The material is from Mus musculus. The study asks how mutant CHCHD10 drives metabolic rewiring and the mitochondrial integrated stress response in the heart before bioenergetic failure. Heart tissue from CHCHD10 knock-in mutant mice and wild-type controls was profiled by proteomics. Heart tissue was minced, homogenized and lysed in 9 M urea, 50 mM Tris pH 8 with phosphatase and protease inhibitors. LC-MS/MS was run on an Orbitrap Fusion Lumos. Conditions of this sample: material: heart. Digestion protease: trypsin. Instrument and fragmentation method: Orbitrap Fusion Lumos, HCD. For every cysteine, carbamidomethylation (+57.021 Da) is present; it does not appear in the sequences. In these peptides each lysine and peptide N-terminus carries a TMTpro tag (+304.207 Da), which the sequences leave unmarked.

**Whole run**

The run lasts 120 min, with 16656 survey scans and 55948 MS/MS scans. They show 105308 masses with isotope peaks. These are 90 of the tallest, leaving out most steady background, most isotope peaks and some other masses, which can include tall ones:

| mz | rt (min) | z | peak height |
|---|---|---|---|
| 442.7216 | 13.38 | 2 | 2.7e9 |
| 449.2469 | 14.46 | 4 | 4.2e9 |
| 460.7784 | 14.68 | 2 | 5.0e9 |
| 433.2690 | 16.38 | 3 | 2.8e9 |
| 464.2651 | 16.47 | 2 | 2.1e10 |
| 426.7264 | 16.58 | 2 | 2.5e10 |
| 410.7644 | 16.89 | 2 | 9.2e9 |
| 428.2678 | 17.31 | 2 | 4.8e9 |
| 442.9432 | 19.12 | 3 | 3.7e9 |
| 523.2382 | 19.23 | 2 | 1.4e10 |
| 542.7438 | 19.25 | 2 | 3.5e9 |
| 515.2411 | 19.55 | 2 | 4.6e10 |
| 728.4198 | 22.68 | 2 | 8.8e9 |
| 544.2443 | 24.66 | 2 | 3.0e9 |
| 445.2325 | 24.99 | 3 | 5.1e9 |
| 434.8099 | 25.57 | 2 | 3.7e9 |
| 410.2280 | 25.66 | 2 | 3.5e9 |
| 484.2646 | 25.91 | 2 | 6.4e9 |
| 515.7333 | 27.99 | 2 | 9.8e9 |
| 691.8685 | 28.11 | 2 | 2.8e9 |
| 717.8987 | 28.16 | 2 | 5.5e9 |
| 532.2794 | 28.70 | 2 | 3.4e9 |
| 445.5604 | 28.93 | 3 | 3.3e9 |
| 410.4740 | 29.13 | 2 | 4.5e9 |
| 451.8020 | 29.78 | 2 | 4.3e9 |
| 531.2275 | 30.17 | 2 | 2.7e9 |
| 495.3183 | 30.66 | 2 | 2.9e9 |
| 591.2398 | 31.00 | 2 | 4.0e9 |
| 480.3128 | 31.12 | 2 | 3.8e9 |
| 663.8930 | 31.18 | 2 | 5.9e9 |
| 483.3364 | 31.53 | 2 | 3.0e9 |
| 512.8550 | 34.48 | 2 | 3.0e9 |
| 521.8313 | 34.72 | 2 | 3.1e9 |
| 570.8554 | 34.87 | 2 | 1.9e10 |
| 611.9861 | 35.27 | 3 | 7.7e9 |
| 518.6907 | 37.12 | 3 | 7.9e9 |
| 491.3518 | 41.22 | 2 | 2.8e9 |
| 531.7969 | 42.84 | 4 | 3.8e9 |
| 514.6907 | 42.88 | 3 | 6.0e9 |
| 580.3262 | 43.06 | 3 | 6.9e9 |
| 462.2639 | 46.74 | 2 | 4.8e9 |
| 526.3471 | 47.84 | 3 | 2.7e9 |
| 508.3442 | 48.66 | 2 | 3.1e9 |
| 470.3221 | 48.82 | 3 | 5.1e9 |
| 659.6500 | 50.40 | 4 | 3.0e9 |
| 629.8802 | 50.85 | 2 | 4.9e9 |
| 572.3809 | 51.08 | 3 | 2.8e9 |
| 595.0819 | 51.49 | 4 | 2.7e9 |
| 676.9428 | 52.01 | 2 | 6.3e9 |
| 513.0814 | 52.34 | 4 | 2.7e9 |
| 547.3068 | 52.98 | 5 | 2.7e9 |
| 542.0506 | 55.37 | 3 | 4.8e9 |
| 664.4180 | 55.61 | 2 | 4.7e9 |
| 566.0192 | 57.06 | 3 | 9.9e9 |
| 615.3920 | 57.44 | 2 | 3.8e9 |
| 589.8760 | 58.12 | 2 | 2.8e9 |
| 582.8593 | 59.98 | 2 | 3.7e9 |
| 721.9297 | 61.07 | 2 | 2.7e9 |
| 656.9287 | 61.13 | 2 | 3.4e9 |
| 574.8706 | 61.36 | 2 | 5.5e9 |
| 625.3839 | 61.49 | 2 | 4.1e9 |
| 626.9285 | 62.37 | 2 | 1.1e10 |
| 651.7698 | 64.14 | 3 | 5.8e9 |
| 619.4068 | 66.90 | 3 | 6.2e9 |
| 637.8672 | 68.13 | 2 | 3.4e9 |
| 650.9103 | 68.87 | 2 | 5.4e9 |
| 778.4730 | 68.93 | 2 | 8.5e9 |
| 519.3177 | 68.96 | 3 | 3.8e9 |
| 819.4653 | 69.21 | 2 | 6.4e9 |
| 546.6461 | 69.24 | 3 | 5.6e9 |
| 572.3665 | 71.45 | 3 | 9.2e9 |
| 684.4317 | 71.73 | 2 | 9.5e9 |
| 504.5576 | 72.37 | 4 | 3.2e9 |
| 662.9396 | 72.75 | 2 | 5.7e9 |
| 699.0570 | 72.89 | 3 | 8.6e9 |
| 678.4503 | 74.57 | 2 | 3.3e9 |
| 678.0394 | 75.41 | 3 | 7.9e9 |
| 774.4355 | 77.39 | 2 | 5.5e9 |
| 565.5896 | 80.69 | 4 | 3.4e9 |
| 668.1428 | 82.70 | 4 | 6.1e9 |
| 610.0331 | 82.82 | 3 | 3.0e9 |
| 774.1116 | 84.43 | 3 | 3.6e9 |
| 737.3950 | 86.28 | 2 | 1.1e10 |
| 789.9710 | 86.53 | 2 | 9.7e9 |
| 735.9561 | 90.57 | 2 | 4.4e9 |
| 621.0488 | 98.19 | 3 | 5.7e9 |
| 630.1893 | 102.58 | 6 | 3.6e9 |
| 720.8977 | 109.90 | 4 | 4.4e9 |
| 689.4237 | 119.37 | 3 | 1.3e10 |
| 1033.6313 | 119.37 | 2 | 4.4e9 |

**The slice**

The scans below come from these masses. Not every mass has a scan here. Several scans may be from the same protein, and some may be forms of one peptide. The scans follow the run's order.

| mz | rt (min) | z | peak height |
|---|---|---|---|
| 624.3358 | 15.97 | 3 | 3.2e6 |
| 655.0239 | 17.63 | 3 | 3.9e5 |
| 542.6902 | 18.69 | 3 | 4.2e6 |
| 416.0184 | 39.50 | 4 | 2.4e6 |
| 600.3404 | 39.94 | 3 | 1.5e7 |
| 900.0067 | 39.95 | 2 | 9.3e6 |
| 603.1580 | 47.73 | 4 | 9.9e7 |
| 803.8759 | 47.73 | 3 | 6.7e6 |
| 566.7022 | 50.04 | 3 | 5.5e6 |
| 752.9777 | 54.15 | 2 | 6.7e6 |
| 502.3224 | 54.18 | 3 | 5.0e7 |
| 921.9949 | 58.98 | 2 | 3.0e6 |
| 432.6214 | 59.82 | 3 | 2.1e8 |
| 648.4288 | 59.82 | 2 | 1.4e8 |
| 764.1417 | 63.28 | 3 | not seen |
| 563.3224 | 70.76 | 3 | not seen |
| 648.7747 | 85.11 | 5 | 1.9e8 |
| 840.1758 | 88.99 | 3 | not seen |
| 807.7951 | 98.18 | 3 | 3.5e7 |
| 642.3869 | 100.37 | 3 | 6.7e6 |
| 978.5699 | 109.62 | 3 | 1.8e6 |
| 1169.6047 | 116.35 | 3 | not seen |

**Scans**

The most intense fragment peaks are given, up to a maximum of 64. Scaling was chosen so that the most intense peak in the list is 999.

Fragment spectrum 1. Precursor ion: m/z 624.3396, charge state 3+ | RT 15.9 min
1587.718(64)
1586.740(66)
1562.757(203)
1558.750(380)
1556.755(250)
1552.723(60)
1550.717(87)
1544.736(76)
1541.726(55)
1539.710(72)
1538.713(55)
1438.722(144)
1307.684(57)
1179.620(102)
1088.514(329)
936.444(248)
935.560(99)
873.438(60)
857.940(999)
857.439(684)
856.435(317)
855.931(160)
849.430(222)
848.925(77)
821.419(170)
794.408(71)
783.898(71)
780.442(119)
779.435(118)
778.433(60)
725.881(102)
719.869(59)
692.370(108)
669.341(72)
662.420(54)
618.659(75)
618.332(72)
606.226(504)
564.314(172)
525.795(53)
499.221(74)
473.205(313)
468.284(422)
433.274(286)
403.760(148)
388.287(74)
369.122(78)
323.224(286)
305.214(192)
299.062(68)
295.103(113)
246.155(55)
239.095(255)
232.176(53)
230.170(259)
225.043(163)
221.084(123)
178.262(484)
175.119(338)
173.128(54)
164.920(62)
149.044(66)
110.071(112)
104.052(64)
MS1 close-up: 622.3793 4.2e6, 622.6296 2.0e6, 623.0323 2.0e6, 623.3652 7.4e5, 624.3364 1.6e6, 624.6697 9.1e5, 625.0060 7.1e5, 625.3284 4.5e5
Suggested sequence: QMQEDEQKAR
Certainty: very strong, 99%
From: Paralemmin-1 (Palm, Q9Z0P4)
Fragment assignments: 104.052 = imm. M, 175.119 = y1, 246.155 = y2, 305.214 = intact tag, 403.760 = y4²⁺, 433.274 = b1, 468.284 = y5²⁺, 525.795 = y6²⁺, 564.314 = b2, 618.332 = prec-H2O³⁺, 618.659 = prec-NH3³⁺, 692.370 = b3, 719.869 = y9²⁺, 821.419 = b4, 935.560 = y5, 936.444 = b5, 1179.620 = y7, 1307.684 = y8, 1438.722 = y9

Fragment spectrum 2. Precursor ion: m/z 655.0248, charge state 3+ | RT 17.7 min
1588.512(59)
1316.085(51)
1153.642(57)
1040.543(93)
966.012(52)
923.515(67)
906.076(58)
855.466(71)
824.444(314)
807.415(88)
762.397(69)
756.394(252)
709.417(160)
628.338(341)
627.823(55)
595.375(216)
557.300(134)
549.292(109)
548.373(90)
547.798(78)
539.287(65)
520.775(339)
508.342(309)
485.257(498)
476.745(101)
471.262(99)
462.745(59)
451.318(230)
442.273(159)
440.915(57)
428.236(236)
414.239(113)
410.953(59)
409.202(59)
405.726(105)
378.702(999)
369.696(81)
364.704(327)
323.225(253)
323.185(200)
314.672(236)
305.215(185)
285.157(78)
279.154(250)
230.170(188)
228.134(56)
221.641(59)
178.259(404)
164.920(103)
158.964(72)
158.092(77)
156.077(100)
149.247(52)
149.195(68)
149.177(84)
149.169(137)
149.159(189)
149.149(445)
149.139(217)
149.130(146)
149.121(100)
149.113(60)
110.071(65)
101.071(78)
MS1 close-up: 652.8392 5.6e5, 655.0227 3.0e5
Suggested sequence: HDAQVNAVDNSGK
Certainty: very strong, 99%
From: Serine/threonine-protein phosphatase 6 regulatory ankyrin repeat subunit B (Ankrd44, B2RXR6)
Fragment assignments: 101.071 = imm. Q, 110.071 = imm. H, 221.641 = b1²⁺, 228.134 = QV internal, 279.154 = b2²⁺, 285.157 = VNA internal, 305.215 = intact tag, 314.672 = b3²⁺, 369.696 = b4-H2O²⁺, 378.702 = b4²⁺, 428.236 = b5²⁺, 442.273 = b1, 451.318 = y1, 476.745 = b6-NH3²⁺, 485.257 = b6²⁺, 508.342 = y2, 520.775 = b7²⁺, 539.287 = b2-H2O, 557.300 = b2, 595.375 = y3, 627.823 = b9²⁺, 628.338 = b3, 709.417 = y4, 756.394 = b4, 807.415 = y5-NH3, 824.444 = y5, 855.466 = b5, 923.515 = y6, 1040.543 = b7

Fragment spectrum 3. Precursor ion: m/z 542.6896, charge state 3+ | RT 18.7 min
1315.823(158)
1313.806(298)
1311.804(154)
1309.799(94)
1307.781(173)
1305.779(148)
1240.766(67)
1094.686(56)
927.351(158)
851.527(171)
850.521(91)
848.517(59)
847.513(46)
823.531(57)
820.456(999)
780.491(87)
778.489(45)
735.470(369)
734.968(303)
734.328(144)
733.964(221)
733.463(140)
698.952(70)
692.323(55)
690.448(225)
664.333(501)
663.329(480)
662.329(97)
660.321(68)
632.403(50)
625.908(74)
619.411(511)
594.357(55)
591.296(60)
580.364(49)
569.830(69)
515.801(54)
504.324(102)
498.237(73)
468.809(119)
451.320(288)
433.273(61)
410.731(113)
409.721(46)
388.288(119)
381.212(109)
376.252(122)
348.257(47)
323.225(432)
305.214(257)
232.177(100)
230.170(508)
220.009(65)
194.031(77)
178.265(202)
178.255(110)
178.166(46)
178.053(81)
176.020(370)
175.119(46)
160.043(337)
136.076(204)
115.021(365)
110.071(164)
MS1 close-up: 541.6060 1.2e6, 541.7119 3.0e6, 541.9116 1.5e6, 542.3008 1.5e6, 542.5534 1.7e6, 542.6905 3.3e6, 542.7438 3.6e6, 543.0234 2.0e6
Suggested sequence: AGAKAPAK
Certainty: strong, 90%
From: Large ribosomal subunit protein eL29 (Rpl29, P47915)
Fragment assignments: 305.214 = intact tag, 348.257 = a1, 376.252 = b1, 433.273 = b2, 451.320 = y1, 468.809 = b4²⁺, 504.324 = b5²⁺, 619.411 = y3, 625.908 = y7²⁺, 690.448 = y4

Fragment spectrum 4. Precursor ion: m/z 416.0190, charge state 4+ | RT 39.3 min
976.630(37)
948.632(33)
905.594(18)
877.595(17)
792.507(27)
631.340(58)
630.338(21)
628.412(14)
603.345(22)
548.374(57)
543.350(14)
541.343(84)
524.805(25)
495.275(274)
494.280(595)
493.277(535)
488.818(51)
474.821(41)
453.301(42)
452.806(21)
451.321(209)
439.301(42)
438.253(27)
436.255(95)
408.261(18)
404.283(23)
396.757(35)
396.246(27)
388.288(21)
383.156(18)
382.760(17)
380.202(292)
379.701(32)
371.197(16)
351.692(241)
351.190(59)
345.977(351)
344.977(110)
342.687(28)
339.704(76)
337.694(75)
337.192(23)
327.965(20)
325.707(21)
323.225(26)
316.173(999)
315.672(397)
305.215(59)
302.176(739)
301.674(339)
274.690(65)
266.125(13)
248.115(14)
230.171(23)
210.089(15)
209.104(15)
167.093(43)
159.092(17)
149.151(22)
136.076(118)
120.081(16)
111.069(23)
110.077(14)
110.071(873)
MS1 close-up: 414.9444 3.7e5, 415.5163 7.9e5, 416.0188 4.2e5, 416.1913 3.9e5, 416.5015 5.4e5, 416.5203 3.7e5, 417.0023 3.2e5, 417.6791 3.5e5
Suggested sequence: RLAFIAHPK
Certainty: very strong, 99%
From: Large ribosomal subunit protein eL29 (Rpl29, P47915)
Fragment assignments: 110.071 = imm. H, 120.081 = imm. F, 274.690 = y2²⁺, 305.215 = intact tag, 323.225 = b3²⁺, 396.757 = b4²⁺, 451.321 = y1, 453.301 = b5²⁺, 488.818 = b6²⁺, 548.374 = y2, 628.412 = b3-NH3, 792.507 = b4, 877.595 = a5, 905.594 = b5, 948.632 = a6, 976.630 = b6

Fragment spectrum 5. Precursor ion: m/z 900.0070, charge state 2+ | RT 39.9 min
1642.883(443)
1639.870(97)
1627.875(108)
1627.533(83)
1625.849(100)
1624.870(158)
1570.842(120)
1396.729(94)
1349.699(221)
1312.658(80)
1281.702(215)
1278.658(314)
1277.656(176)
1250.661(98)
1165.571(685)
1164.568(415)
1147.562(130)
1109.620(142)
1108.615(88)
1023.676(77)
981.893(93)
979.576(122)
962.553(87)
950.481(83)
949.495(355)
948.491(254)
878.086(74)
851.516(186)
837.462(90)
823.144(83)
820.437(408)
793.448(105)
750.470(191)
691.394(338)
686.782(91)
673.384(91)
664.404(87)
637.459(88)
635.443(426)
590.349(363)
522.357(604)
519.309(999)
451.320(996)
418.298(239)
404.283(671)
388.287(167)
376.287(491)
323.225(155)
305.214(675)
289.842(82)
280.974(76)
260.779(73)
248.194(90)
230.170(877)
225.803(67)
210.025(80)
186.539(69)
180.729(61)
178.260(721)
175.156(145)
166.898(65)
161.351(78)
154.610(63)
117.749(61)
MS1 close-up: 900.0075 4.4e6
Suggested sequence: VDATEQTDLAK
Certainty: very strong, 99%
From: Protein disulfide-isomerase A4 (Pdia4, P08003)
Fragment assignments: 305.214 = intact tag, 376.287 = a1, 404.283 = b1, 451.320 = y1, 519.309 = b2, 522.357 = y2, 590.349 = b3, 635.443 = y3, 673.384 = b4-H2O, 691.394 = b4, 750.470 = y4, 820.437 = b5, 851.516 = y5, 948.491 = b6, 962.553 = y6-NH3, 979.576 = y6, 1108.615 = y7, 1164.568 = b8, 1277.656 = b9

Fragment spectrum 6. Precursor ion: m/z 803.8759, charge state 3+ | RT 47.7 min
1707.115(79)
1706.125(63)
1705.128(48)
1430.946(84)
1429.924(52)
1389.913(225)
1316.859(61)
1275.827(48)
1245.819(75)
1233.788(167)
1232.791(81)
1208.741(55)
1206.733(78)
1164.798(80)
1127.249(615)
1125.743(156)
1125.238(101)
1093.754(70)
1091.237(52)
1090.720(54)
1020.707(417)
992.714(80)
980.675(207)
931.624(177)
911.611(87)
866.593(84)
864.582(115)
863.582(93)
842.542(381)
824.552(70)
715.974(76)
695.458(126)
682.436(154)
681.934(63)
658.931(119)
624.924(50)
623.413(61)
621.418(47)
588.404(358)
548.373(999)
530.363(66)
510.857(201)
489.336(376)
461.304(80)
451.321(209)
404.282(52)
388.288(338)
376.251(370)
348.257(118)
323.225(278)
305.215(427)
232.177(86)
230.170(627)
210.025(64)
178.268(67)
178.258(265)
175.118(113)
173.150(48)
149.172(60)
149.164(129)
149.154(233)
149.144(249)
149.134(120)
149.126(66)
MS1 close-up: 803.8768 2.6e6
Suggested sequence: ALVKPQAIKPK
Certainty: very strong, 99%
From: Large ribosomal subunit protein eL29 (Rpl29, P47915)
Fragment assignments: 305.215 = intact tag, 348.257 = a1, 376.251 = b1, 451.321 = y1, 489.336 = b2, 510.857 = b4²⁺, 530.363 = y2-H2O, 548.373 = y2, 588.404 = b3, 623.413 = b6²⁺, 658.931 = b7²⁺, 695.458 = y7²⁺, 842.542 = PQAIK internal, 911.611 = y8²⁺, 931.624 = b9²⁺, 980.675 = y3, 992.714 = a4, 1020.707 = b4, 1093.754 = y4, 1164.798 = y5, 1245.819 = b6, 1275.827 = y6-NH3, 1316.859 = b7, 1389.913 = y7

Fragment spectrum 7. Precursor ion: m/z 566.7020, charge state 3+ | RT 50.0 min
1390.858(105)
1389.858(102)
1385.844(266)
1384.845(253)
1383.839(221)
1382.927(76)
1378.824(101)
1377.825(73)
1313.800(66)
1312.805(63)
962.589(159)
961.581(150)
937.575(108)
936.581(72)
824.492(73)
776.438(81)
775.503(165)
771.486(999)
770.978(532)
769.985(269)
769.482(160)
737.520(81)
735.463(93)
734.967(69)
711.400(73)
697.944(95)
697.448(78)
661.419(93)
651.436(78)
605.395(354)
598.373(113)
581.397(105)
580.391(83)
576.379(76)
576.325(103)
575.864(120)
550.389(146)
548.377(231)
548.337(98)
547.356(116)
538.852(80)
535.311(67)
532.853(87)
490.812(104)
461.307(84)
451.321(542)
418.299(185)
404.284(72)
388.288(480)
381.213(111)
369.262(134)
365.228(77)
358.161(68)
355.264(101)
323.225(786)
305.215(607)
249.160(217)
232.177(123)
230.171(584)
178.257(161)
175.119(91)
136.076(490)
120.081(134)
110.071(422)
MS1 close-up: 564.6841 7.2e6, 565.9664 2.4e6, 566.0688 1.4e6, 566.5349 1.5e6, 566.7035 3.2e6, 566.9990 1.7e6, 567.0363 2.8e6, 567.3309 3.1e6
Suggested sequence: KWGLGPK
Certainty: very strong, 99%
From: H/ACA ribonucleoprotein complex subunit DKC1 (Dkc1, Q9ESX5)
Fragment assignments: 305.215 = intact tag, 369.262 = b1²⁺, 451.321 = y1, 490.812 = b3²⁺, 547.356 = b4²⁺, 548.377 = y2, 575.864 = b5²⁺, 605.395 = y3, 737.520 = b1, 775.503 = y5, 961.581 = y6, 962.589 = y6 iso1

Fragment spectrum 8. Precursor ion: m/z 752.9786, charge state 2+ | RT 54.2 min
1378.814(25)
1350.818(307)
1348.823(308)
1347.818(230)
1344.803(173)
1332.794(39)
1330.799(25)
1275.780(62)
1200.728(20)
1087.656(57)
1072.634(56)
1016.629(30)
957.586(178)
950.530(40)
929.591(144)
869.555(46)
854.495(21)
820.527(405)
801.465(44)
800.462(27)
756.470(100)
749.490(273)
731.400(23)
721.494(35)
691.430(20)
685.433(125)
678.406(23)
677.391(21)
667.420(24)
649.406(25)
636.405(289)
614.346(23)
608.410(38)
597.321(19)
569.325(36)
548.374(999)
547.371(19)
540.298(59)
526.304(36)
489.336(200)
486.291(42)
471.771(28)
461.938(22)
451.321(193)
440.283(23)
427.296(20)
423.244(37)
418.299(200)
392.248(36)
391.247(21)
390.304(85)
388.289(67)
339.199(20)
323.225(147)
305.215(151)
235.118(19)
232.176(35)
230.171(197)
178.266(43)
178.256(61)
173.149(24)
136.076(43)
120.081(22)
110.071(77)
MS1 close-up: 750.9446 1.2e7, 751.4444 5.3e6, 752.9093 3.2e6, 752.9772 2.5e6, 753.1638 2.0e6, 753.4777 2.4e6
Against scan 4, the neutral mass is about 156.10 Da lighter. Shared peaks include scan 4's y1 and y2. Shifted by that mass: scan 4's b4 to 636.405 (b3 here), b5 to 749.490 (b4 here), b6 to 820.527 (b5 here).
Suggested sequence: LAFIAHPK
Certainty: very strong, 99%
From: Large ribosomal subunit protein eL29 (Rpl29, P47915)
Fragment assignments: 110.071 = imm. H, 120.081 = imm. F, 235.118 = HP internal, 305.215 = intact tag, 390.304 = a1, 418.299 = b1, 451.321 = y1, 489.336 = b2, 548.374 = y2, 608.410 = a3, 636.405 = b3, 667.420 = y3-H2O, 685.433 = y3, 721.494 = a4, 749.490 = b4, 756.470 = y4, 820.527 = b5, 869.555 = y5, 929.591 = a6, 957.586 = b6, 1016.629 = y6, 1087.656 = y7

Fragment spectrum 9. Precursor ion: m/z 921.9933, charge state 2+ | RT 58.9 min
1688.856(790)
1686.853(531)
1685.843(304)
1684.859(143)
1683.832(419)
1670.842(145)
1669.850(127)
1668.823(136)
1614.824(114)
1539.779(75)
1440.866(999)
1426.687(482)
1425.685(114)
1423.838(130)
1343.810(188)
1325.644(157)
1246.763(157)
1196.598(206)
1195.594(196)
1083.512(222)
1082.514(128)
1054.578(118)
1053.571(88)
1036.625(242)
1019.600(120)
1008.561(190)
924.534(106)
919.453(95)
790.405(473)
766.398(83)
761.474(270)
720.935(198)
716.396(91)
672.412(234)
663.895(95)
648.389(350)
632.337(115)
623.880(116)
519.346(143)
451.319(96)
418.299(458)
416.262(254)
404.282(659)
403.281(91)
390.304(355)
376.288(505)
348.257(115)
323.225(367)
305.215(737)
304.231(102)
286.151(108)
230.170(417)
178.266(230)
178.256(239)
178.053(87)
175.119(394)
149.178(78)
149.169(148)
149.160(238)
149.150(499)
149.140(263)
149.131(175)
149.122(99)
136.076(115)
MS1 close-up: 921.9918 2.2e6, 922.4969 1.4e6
Suggested sequence: ITEIYEGTSEIQR
Certainty: very strong, 99%
From: Short-chain specific acyl-CoA dehydrogenase, mitochondrial (Acads, Q07417)
Fragment assignments: 136.076 = imm. Y, 175.119 = y1, 286.151 = y2-NH3, 305.215 = intact tag, 390.304 = a1, 416.262 = y3, 418.299 = b1, 519.346 = b2, 632.337 = y5, 648.389 = b3, 761.474 = b4, 790.405 = y7, 919.453 = y8, 924.534 = b5, 1053.571 = b6, 1082.514 = y9, 1195.594 = y10, 1196.598 = y10 iso1, 1425.685 = y12

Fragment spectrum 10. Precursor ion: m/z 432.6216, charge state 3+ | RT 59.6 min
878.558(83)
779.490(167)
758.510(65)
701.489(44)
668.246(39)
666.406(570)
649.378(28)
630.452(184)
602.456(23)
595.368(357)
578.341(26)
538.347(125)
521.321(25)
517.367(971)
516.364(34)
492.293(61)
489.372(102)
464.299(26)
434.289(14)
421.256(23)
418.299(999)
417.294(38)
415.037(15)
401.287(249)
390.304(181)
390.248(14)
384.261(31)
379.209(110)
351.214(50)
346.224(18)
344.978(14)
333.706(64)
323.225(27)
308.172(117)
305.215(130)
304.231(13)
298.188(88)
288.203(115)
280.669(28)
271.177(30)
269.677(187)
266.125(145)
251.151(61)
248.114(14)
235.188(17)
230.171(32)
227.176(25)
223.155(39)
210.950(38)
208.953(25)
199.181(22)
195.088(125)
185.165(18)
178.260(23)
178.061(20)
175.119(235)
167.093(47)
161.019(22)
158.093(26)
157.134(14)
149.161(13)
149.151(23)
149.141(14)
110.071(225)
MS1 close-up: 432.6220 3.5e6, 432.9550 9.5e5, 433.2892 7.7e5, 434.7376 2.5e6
Suggested sequence: LVIAGHLLR
Certainty: very strong, 99%
From: Short-chain specific acyl-CoA dehydrogenase, mitochondrial (Acads, Q07417)
Fragment assignments: 110.071 = imm. H, 158.093 = y1-NH3, 167.093 = GH-CO internal, 175.119 = y1, 195.088 = GH internal, 199.181 = LL-CO internal, 223.155 = HL-CO internal, 227.176 = LL internal, 251.151 = HL internal, 266.125 = AGH internal, 269.677 = y4²⁺, 271.177 = y2-NH3, 288.203 = y2, 298.188 = y5²⁺, 305.215 = intact tag, 308.172 = GHL internal, 333.706 = y6²⁺, 379.209 = IAGH internal, 384.261 = y3-NH3, 390.248 = y7²⁺, 390.304 = a1, 401.287 = y3, 418.299 = b1, 421.256 = GHLL internal, 489.372 = a2, 517.367 = b2, 521.321 = y4-NH3, 538.347 = y4, 578.341 = y5-NH3, 595.368 = y5, 602.456 = a3, 630.452 = b3, 649.378 = y6-NH3, 666.406 = y6, 701.489 = b4, 758.510 = b5, 779.490 = y7, 878.558 = y8

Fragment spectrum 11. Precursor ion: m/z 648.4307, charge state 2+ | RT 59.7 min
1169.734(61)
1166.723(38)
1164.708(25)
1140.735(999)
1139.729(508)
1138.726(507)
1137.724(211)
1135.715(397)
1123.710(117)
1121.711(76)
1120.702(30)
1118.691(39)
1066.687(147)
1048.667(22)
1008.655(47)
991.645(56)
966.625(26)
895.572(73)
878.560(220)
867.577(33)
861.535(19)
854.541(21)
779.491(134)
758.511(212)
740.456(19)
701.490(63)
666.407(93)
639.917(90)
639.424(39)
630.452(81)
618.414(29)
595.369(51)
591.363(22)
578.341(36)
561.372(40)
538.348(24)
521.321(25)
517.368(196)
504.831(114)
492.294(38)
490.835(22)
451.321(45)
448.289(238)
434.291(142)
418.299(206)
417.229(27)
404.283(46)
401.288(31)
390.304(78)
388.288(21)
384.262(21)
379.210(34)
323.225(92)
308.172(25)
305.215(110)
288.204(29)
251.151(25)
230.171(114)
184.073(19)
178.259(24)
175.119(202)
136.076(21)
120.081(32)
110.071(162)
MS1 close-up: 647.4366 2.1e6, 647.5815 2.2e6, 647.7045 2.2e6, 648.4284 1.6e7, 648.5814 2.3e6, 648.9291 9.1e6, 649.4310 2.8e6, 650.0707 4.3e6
The same neutral mass as scan 10, in a different charge state and at about the same time. The peaks in common include that scan's y1, y2, y3, y4, y5, y6, y7 and y8.
Suggested sequence: LVIAGHLLR
Certainty: very strong, 99%
From: Short-chain specific acyl-CoA dehydrogenase, mitochondrial (Acads, Q07417)
Fragment assignments: 110.071 = imm. H, 175.119 = y1, 288.204 = y2, 305.215 = intact tag, 308.172 = GHL internal, 379.210 = IAGH internal, 384.262 = y3-NH3, 390.304 = a1, 401.288 = y3, 418.299 = b1, 448.289 = b6²⁺, 504.831 = b7²⁺, 517.368 = b2, 521.321 = y4-NH3, 538.348 = y4, 561.372 = b8²⁺, 578.341 = y5-NH3, 595.369 = y5, 630.452 = b3, 639.424 = prec-H2O²⁺, 639.917 = prec-NH3²⁺, 666.407 = y6, 701.490 = b4, 758.511 = b5, 779.491 = y7, 861.535 = y8-NH3, 867.577 = a6, 878.560 = y8, 895.572 = b6, 1008.655 = b7

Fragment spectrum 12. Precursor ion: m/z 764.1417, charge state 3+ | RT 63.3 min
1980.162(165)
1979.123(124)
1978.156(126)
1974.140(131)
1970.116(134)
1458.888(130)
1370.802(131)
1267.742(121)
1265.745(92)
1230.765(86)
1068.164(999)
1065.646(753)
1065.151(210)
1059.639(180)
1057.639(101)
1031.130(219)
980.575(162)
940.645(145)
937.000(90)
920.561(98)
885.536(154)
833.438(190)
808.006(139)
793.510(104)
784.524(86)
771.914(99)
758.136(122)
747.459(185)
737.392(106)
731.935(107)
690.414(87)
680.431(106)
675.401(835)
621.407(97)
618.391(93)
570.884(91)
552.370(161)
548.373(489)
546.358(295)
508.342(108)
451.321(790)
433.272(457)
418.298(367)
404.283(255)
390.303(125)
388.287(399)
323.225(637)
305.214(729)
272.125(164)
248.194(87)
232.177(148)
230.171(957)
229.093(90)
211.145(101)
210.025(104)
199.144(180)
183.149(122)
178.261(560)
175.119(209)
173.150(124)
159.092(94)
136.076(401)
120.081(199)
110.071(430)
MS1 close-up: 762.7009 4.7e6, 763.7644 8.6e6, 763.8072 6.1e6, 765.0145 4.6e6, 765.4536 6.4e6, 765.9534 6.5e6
Suggested sequence: QLEPIYTSLGKK with an M+1 precursor
Certainty: very strong, 99%
From: Protein disulfide-isomerase A4 (Pdia4, P08003)
Fragment assignments: 136.076 = imm. Y, 305.214 = intact tag, 433.272 = b1, 451.321 = y1, 546.358 = b2, 570.884 = y5²⁺, 621.407 = y6²⁺, 675.401 = b3, 758.136 = prec-NH3³⁺, 808.006 = y9²⁺, 885.536 = b5, 920.561 = y11-NH3²⁺, 940.645 = y3

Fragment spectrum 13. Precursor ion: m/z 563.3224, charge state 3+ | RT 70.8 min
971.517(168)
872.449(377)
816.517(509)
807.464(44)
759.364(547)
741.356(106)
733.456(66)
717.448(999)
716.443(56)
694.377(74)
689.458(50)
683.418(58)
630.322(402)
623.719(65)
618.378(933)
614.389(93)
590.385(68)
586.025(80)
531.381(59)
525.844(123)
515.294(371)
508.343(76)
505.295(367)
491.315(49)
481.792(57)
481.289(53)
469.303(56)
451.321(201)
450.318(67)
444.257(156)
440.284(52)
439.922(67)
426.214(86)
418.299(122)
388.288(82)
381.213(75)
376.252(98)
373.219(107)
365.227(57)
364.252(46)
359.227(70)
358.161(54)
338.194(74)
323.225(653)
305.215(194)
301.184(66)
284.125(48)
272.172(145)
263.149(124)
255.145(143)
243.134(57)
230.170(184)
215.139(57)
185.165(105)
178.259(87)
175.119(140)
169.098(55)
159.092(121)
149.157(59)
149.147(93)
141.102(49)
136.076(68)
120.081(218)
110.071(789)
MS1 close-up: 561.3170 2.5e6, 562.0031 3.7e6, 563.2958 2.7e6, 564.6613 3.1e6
Suggested sequence: AELVVIEDAATPR
Certainty: very strong, 99%
From: Paralemmin-1 (Palm, Q9Z0P4)
Fragment assignments: 175.119 = y1, 215.139 = EL-CO internal, 243.134 = EL internal, 255.145 = y2-NH3, 272.172 = y2, 305.215 = intact tag, 358.161 = IED internal, 373.219 = y3, 376.252 = b1, 444.257 = y4, 505.295 = b2, 515.294 = y5, 590.385 = a3, 618.378 = b3, 630.322 = y6, 717.448 = b4, 741.356 = y7-H2O, 759.364 = y7, 816.517 = b5, 872.449 = y8, 971.517 = y9

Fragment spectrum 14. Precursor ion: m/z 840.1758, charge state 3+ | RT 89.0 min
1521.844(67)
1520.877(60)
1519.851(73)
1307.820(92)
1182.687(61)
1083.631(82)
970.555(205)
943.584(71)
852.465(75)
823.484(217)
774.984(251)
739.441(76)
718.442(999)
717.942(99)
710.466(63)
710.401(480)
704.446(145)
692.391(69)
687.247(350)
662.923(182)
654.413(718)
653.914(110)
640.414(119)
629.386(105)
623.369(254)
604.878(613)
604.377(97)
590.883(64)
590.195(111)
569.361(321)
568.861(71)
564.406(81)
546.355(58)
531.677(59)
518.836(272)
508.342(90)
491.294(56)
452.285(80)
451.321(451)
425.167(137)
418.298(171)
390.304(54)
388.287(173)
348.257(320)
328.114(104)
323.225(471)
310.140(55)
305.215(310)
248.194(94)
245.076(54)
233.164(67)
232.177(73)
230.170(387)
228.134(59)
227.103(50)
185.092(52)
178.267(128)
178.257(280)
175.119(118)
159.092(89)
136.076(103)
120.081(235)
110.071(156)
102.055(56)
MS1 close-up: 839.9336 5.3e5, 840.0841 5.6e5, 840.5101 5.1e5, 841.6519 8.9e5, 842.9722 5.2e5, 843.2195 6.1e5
Suggested sequence: KVAETAVQLFISGDK
Certainty: very strong, 99%
From: Eukaryotic peptide chain release factor subunit 1 (Etf1, Q8BWY3)
Fragment assignments: 102.055 = imm. E, 120.081 = imm. F, 228.134 = VQ internal, 305.215 = intact tag, 451.321 = y1, 518.836 = b4²⁺, 569.361 = b5²⁺, 604.878 = b6²⁺, 623.369 = y3, 654.413 = b7²⁺, 692.391 = y4-H2O, 710.401 = y4, 718.442 = b8²⁺, 774.984 = b9²⁺, 823.484 = y5, 970.555 = y6, 1083.631 = y7, 1307.820 = b7

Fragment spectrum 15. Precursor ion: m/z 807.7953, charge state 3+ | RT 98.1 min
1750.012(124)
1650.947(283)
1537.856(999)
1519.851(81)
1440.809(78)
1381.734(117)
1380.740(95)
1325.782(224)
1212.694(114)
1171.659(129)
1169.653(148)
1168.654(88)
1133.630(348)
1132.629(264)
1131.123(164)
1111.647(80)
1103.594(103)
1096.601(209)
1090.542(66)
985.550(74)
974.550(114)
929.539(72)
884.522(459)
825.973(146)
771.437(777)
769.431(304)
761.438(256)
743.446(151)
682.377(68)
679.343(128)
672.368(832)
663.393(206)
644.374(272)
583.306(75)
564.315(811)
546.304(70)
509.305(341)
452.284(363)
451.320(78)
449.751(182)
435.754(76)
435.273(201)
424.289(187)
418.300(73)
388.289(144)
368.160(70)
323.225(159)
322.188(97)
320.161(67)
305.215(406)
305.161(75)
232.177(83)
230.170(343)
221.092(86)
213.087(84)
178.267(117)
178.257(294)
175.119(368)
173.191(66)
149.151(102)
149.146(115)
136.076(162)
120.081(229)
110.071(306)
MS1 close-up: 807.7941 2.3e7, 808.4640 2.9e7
Suggested sequence: FGYVLPDITKDELFR
Certainty: very strong, 99%
From: Large ribosomal subunit protein uL15m (Mrpl15, Q9CPR5)
Fragment assignments: 120.081 = imm. F, 136.076 = imm. Y, 175.119 = y1, 213.087 = PD internal, 221.092 = GY internal, 305.161 = y2-NH3, 305.215 = intact tag, 320.161 = GYV internal, 322.188 = y2, 424.289 = a1, 435.273 = y3, 452.284 = b1, 509.305 = b2, 546.304 = y4-H2O, 564.315 = y4, 644.374 = a3, 663.393 = y8²⁺, 672.368 = b3, 679.343 = y5, 743.446 = a4, 769.431 = y10²⁺, 771.437 = b4, 825.973 = y11²⁺, 884.522 = b5, 929.539 = b11²⁺, 974.550 = PDITKD internal, 985.550 = y14²⁺, 1096.601 = b7, 1111.647 = y6, 1212.694 = y7, 1325.782 = y8, 1440.809 = y9, 1519.851 = y10-H2O, 1537.856 = y10, 1650.947 = y11, 1750.012 = y12

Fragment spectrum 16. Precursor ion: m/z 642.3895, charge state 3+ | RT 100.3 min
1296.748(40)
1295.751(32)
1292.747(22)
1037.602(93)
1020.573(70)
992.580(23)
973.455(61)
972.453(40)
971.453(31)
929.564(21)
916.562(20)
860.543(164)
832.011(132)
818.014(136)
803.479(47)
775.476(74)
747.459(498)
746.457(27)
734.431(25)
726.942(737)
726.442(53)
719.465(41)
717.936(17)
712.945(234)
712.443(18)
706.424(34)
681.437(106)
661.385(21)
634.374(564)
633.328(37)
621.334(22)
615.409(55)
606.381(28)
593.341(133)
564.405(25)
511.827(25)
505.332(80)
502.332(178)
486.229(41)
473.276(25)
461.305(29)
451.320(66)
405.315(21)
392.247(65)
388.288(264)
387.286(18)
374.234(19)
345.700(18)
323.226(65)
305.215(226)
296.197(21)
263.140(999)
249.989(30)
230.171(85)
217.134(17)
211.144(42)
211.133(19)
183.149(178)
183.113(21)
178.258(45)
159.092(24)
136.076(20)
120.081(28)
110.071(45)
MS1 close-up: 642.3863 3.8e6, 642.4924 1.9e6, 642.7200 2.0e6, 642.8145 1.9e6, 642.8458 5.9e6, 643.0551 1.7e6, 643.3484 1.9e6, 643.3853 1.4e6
Suggested sequence: SLEILCKPIPF
Certainty: very strong, 99%
From: Large ribosomal subunit protein uL15m (Mrpl15, Q9CPR5)
Fragment assignments: 120.081 = imm. F, 183.149 = PI-CO internal, 211.144 = PI internal, 263.140 = y2, 305.215 = intact tag, 392.247 = b1, 473.276 = y4, 505.332 = b2, 593.341 = CK internal, 606.381 = a3, 634.374 = b3, 706.424 = LCK internal, 717.936 = b7-H2O²⁺, 719.465 = a4, 726.942 = b7²⁺, 747.459 = b4, 775.476 = b8²⁺, 803.479 = LCKP internal, 832.011 = b9²⁺, 860.543 = b5, 992.580 = a6, 1020.573 = b6

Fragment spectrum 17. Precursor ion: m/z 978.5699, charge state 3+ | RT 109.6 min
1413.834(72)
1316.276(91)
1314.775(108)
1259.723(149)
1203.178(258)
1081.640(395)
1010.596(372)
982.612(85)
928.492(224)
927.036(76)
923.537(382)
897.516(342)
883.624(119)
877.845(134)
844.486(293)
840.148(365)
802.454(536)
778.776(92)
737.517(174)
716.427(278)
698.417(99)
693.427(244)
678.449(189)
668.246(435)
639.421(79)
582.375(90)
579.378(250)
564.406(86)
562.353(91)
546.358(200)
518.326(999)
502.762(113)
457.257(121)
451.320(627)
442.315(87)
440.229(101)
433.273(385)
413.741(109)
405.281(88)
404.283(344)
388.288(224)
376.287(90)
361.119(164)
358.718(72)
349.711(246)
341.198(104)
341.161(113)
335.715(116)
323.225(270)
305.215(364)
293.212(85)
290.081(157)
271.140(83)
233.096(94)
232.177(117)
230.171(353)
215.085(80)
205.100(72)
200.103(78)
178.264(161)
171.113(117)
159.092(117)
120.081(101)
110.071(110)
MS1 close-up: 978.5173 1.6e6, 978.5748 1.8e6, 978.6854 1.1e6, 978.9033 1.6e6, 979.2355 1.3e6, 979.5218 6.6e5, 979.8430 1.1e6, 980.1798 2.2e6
Suggested sequence: QIFFGLAPGWVVNMADKK
Certainty: very strong, 99%
From: Large ribosomal subunit protein uL15m (Mrpl15, Q9CPR5)
Fragment assignments: 120.081 = imm. F, 159.092 = imm. W, 305.215 = intact tag, 341.161 = PGW internal, 405.281 = a1, 433.273 = b1, 440.229 = PGWV internal, 442.315 = y2²⁺, 451.320 = y1, 546.358 = b2, 693.427 = b3, 698.417 = y7-H2O²⁺, 883.624 = y2, 897.516 = b5, 927.036 = y11²⁺, 982.612 = a6, 1010.596 = b6, 1081.640 = b7, 1314.775 = y6, 1413.834 = y7

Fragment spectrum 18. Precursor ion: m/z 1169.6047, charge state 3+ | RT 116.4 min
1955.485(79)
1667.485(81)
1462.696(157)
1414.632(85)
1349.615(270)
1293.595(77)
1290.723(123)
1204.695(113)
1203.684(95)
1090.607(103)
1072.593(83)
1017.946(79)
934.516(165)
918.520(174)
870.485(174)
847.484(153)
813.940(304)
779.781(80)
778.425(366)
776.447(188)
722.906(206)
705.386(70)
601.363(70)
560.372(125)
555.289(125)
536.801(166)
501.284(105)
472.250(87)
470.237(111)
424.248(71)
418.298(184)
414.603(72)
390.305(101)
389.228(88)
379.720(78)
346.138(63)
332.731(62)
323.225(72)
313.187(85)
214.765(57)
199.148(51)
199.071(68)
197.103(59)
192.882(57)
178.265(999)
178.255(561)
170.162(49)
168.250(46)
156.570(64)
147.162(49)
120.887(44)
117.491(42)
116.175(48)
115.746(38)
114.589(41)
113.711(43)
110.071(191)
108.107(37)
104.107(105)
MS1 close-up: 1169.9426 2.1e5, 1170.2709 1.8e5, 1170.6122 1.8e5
Suggested sequence: LAASEAATAISHQAIQILGGMGYVTEM(ox)PAER
Certainty: weak, 50%
Alternative assignments: LAASEAATAISHQAIQILGGM(ox)GYVTEMPAER (weak, 40%)
These differ only in where the modification sits.
From: Short-chain specific acyl-CoA dehydrogenase, mitochondrial (Acads, Q07417)
Fragment assignments, assuming the first: 110.071 = imm. H, 313.187 = QAI internal, 390.305 = a1, 418.298 = b1, 472.250 = y4, 555.289 = y5-CH4SO, 560.372 = b3, 705.386 = b12-H2O²⁺, 776.447 = b5, 778.425 = b13²⁺, 813.940 = b14²⁺, 847.484 = b6, 870.485 = b15²⁺, 918.520 = b7, 934.516 = b16²⁺, 1072.593 = b9-H2O, 1090.607 = b9, 1203.684 = b10, 1204.695 = b10 iso1, 1290.723 = b11, 1349.615 = y13-CH4SO, 1462.696 = y14-CH4SO

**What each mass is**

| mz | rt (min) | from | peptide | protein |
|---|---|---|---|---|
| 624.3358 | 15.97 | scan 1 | QMQEDEQKAR | Palm |
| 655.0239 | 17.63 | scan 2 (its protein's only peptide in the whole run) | HDAQVNAVDNSGK | Ankrd44 (rests on one peptide) |
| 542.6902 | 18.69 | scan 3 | AGAKAPAK | Rpl29 |
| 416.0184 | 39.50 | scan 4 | RLAFIAHPK | Rpl29 |
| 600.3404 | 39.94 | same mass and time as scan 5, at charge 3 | VDATEQTDLAK | Pdia4 |
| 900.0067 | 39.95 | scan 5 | VDATEQTDLAK | Pdia4 |
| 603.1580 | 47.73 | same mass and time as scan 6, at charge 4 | ALVKPQAIKPK | Rpl29 |
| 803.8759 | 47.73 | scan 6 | ALVKPQAIKPK | Rpl29 |
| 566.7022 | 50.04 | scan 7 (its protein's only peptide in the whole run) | KWGLGPK | Dkc1 (rests on one peptide) |
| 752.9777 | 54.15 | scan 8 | LAFIAHPK | Rpl29 |
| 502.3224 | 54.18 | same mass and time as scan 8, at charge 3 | LAFIAHPK | Rpl29 |
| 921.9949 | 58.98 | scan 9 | ITEIYEGTSEIQR | Acads |
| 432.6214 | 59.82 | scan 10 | LVIAGHLLR | Acads |
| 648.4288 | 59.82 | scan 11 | LVIAGHLLR | Acads |
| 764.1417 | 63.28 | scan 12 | QLEPIYTSLGKK with an M+1 precursor | Pdia4 |
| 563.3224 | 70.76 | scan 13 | AELVVIEDAATPR | Palm |
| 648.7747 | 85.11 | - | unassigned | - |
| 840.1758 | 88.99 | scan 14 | KVAETAVQLFISGDK | Etf1 |
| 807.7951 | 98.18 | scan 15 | FGYVLPDITKDELFR | Mrpl15 |
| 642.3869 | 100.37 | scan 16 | SLEILCKPIPF | Mrpl15 |
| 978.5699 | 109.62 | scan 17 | QIFFGLAPGWVVNMADKK | Mrpl15 |
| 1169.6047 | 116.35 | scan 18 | LAASEAATAISHQAIQILGGMGYVTEM(ox)PAER (site uncertain) | Acads |

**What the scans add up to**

- Scans 1 and 13: 2 peptides of Paralemmin-1 (Palm, Q9Z0P4). These scans cover residues 73-82 and 325-337 of its 383 residues.
- Scans 3, 4, 6 and 8: 4 peptides of Large ribosomal subunit protein eL29 (Rpl29, P47915). These scans cover residues 74-84, 93-101 and 127-134 of its 160 residues.
- Scans 5 and 12: 2 peptides of Protein disulfide-isomerase A4 (Pdia4, P08003). These scans cover residues 228-238 and 553-564 of its 638 residues.
- Scans 9, 10, 11 and 18: 3 peptides of Short-chain specific acyl-CoA dehydrogenase, mitochondrial (Acads, Q07417). These scans cover residues 350-380 and 387-408 of its 412 residues.
- Scans 15, 16 and 17: 3 peptides of Large ribosomal subunit protein uL15m (Mrpl15, Q9CPR5). These scans cover residues 182-192, 239-253 and 263-280 of its 295 residues.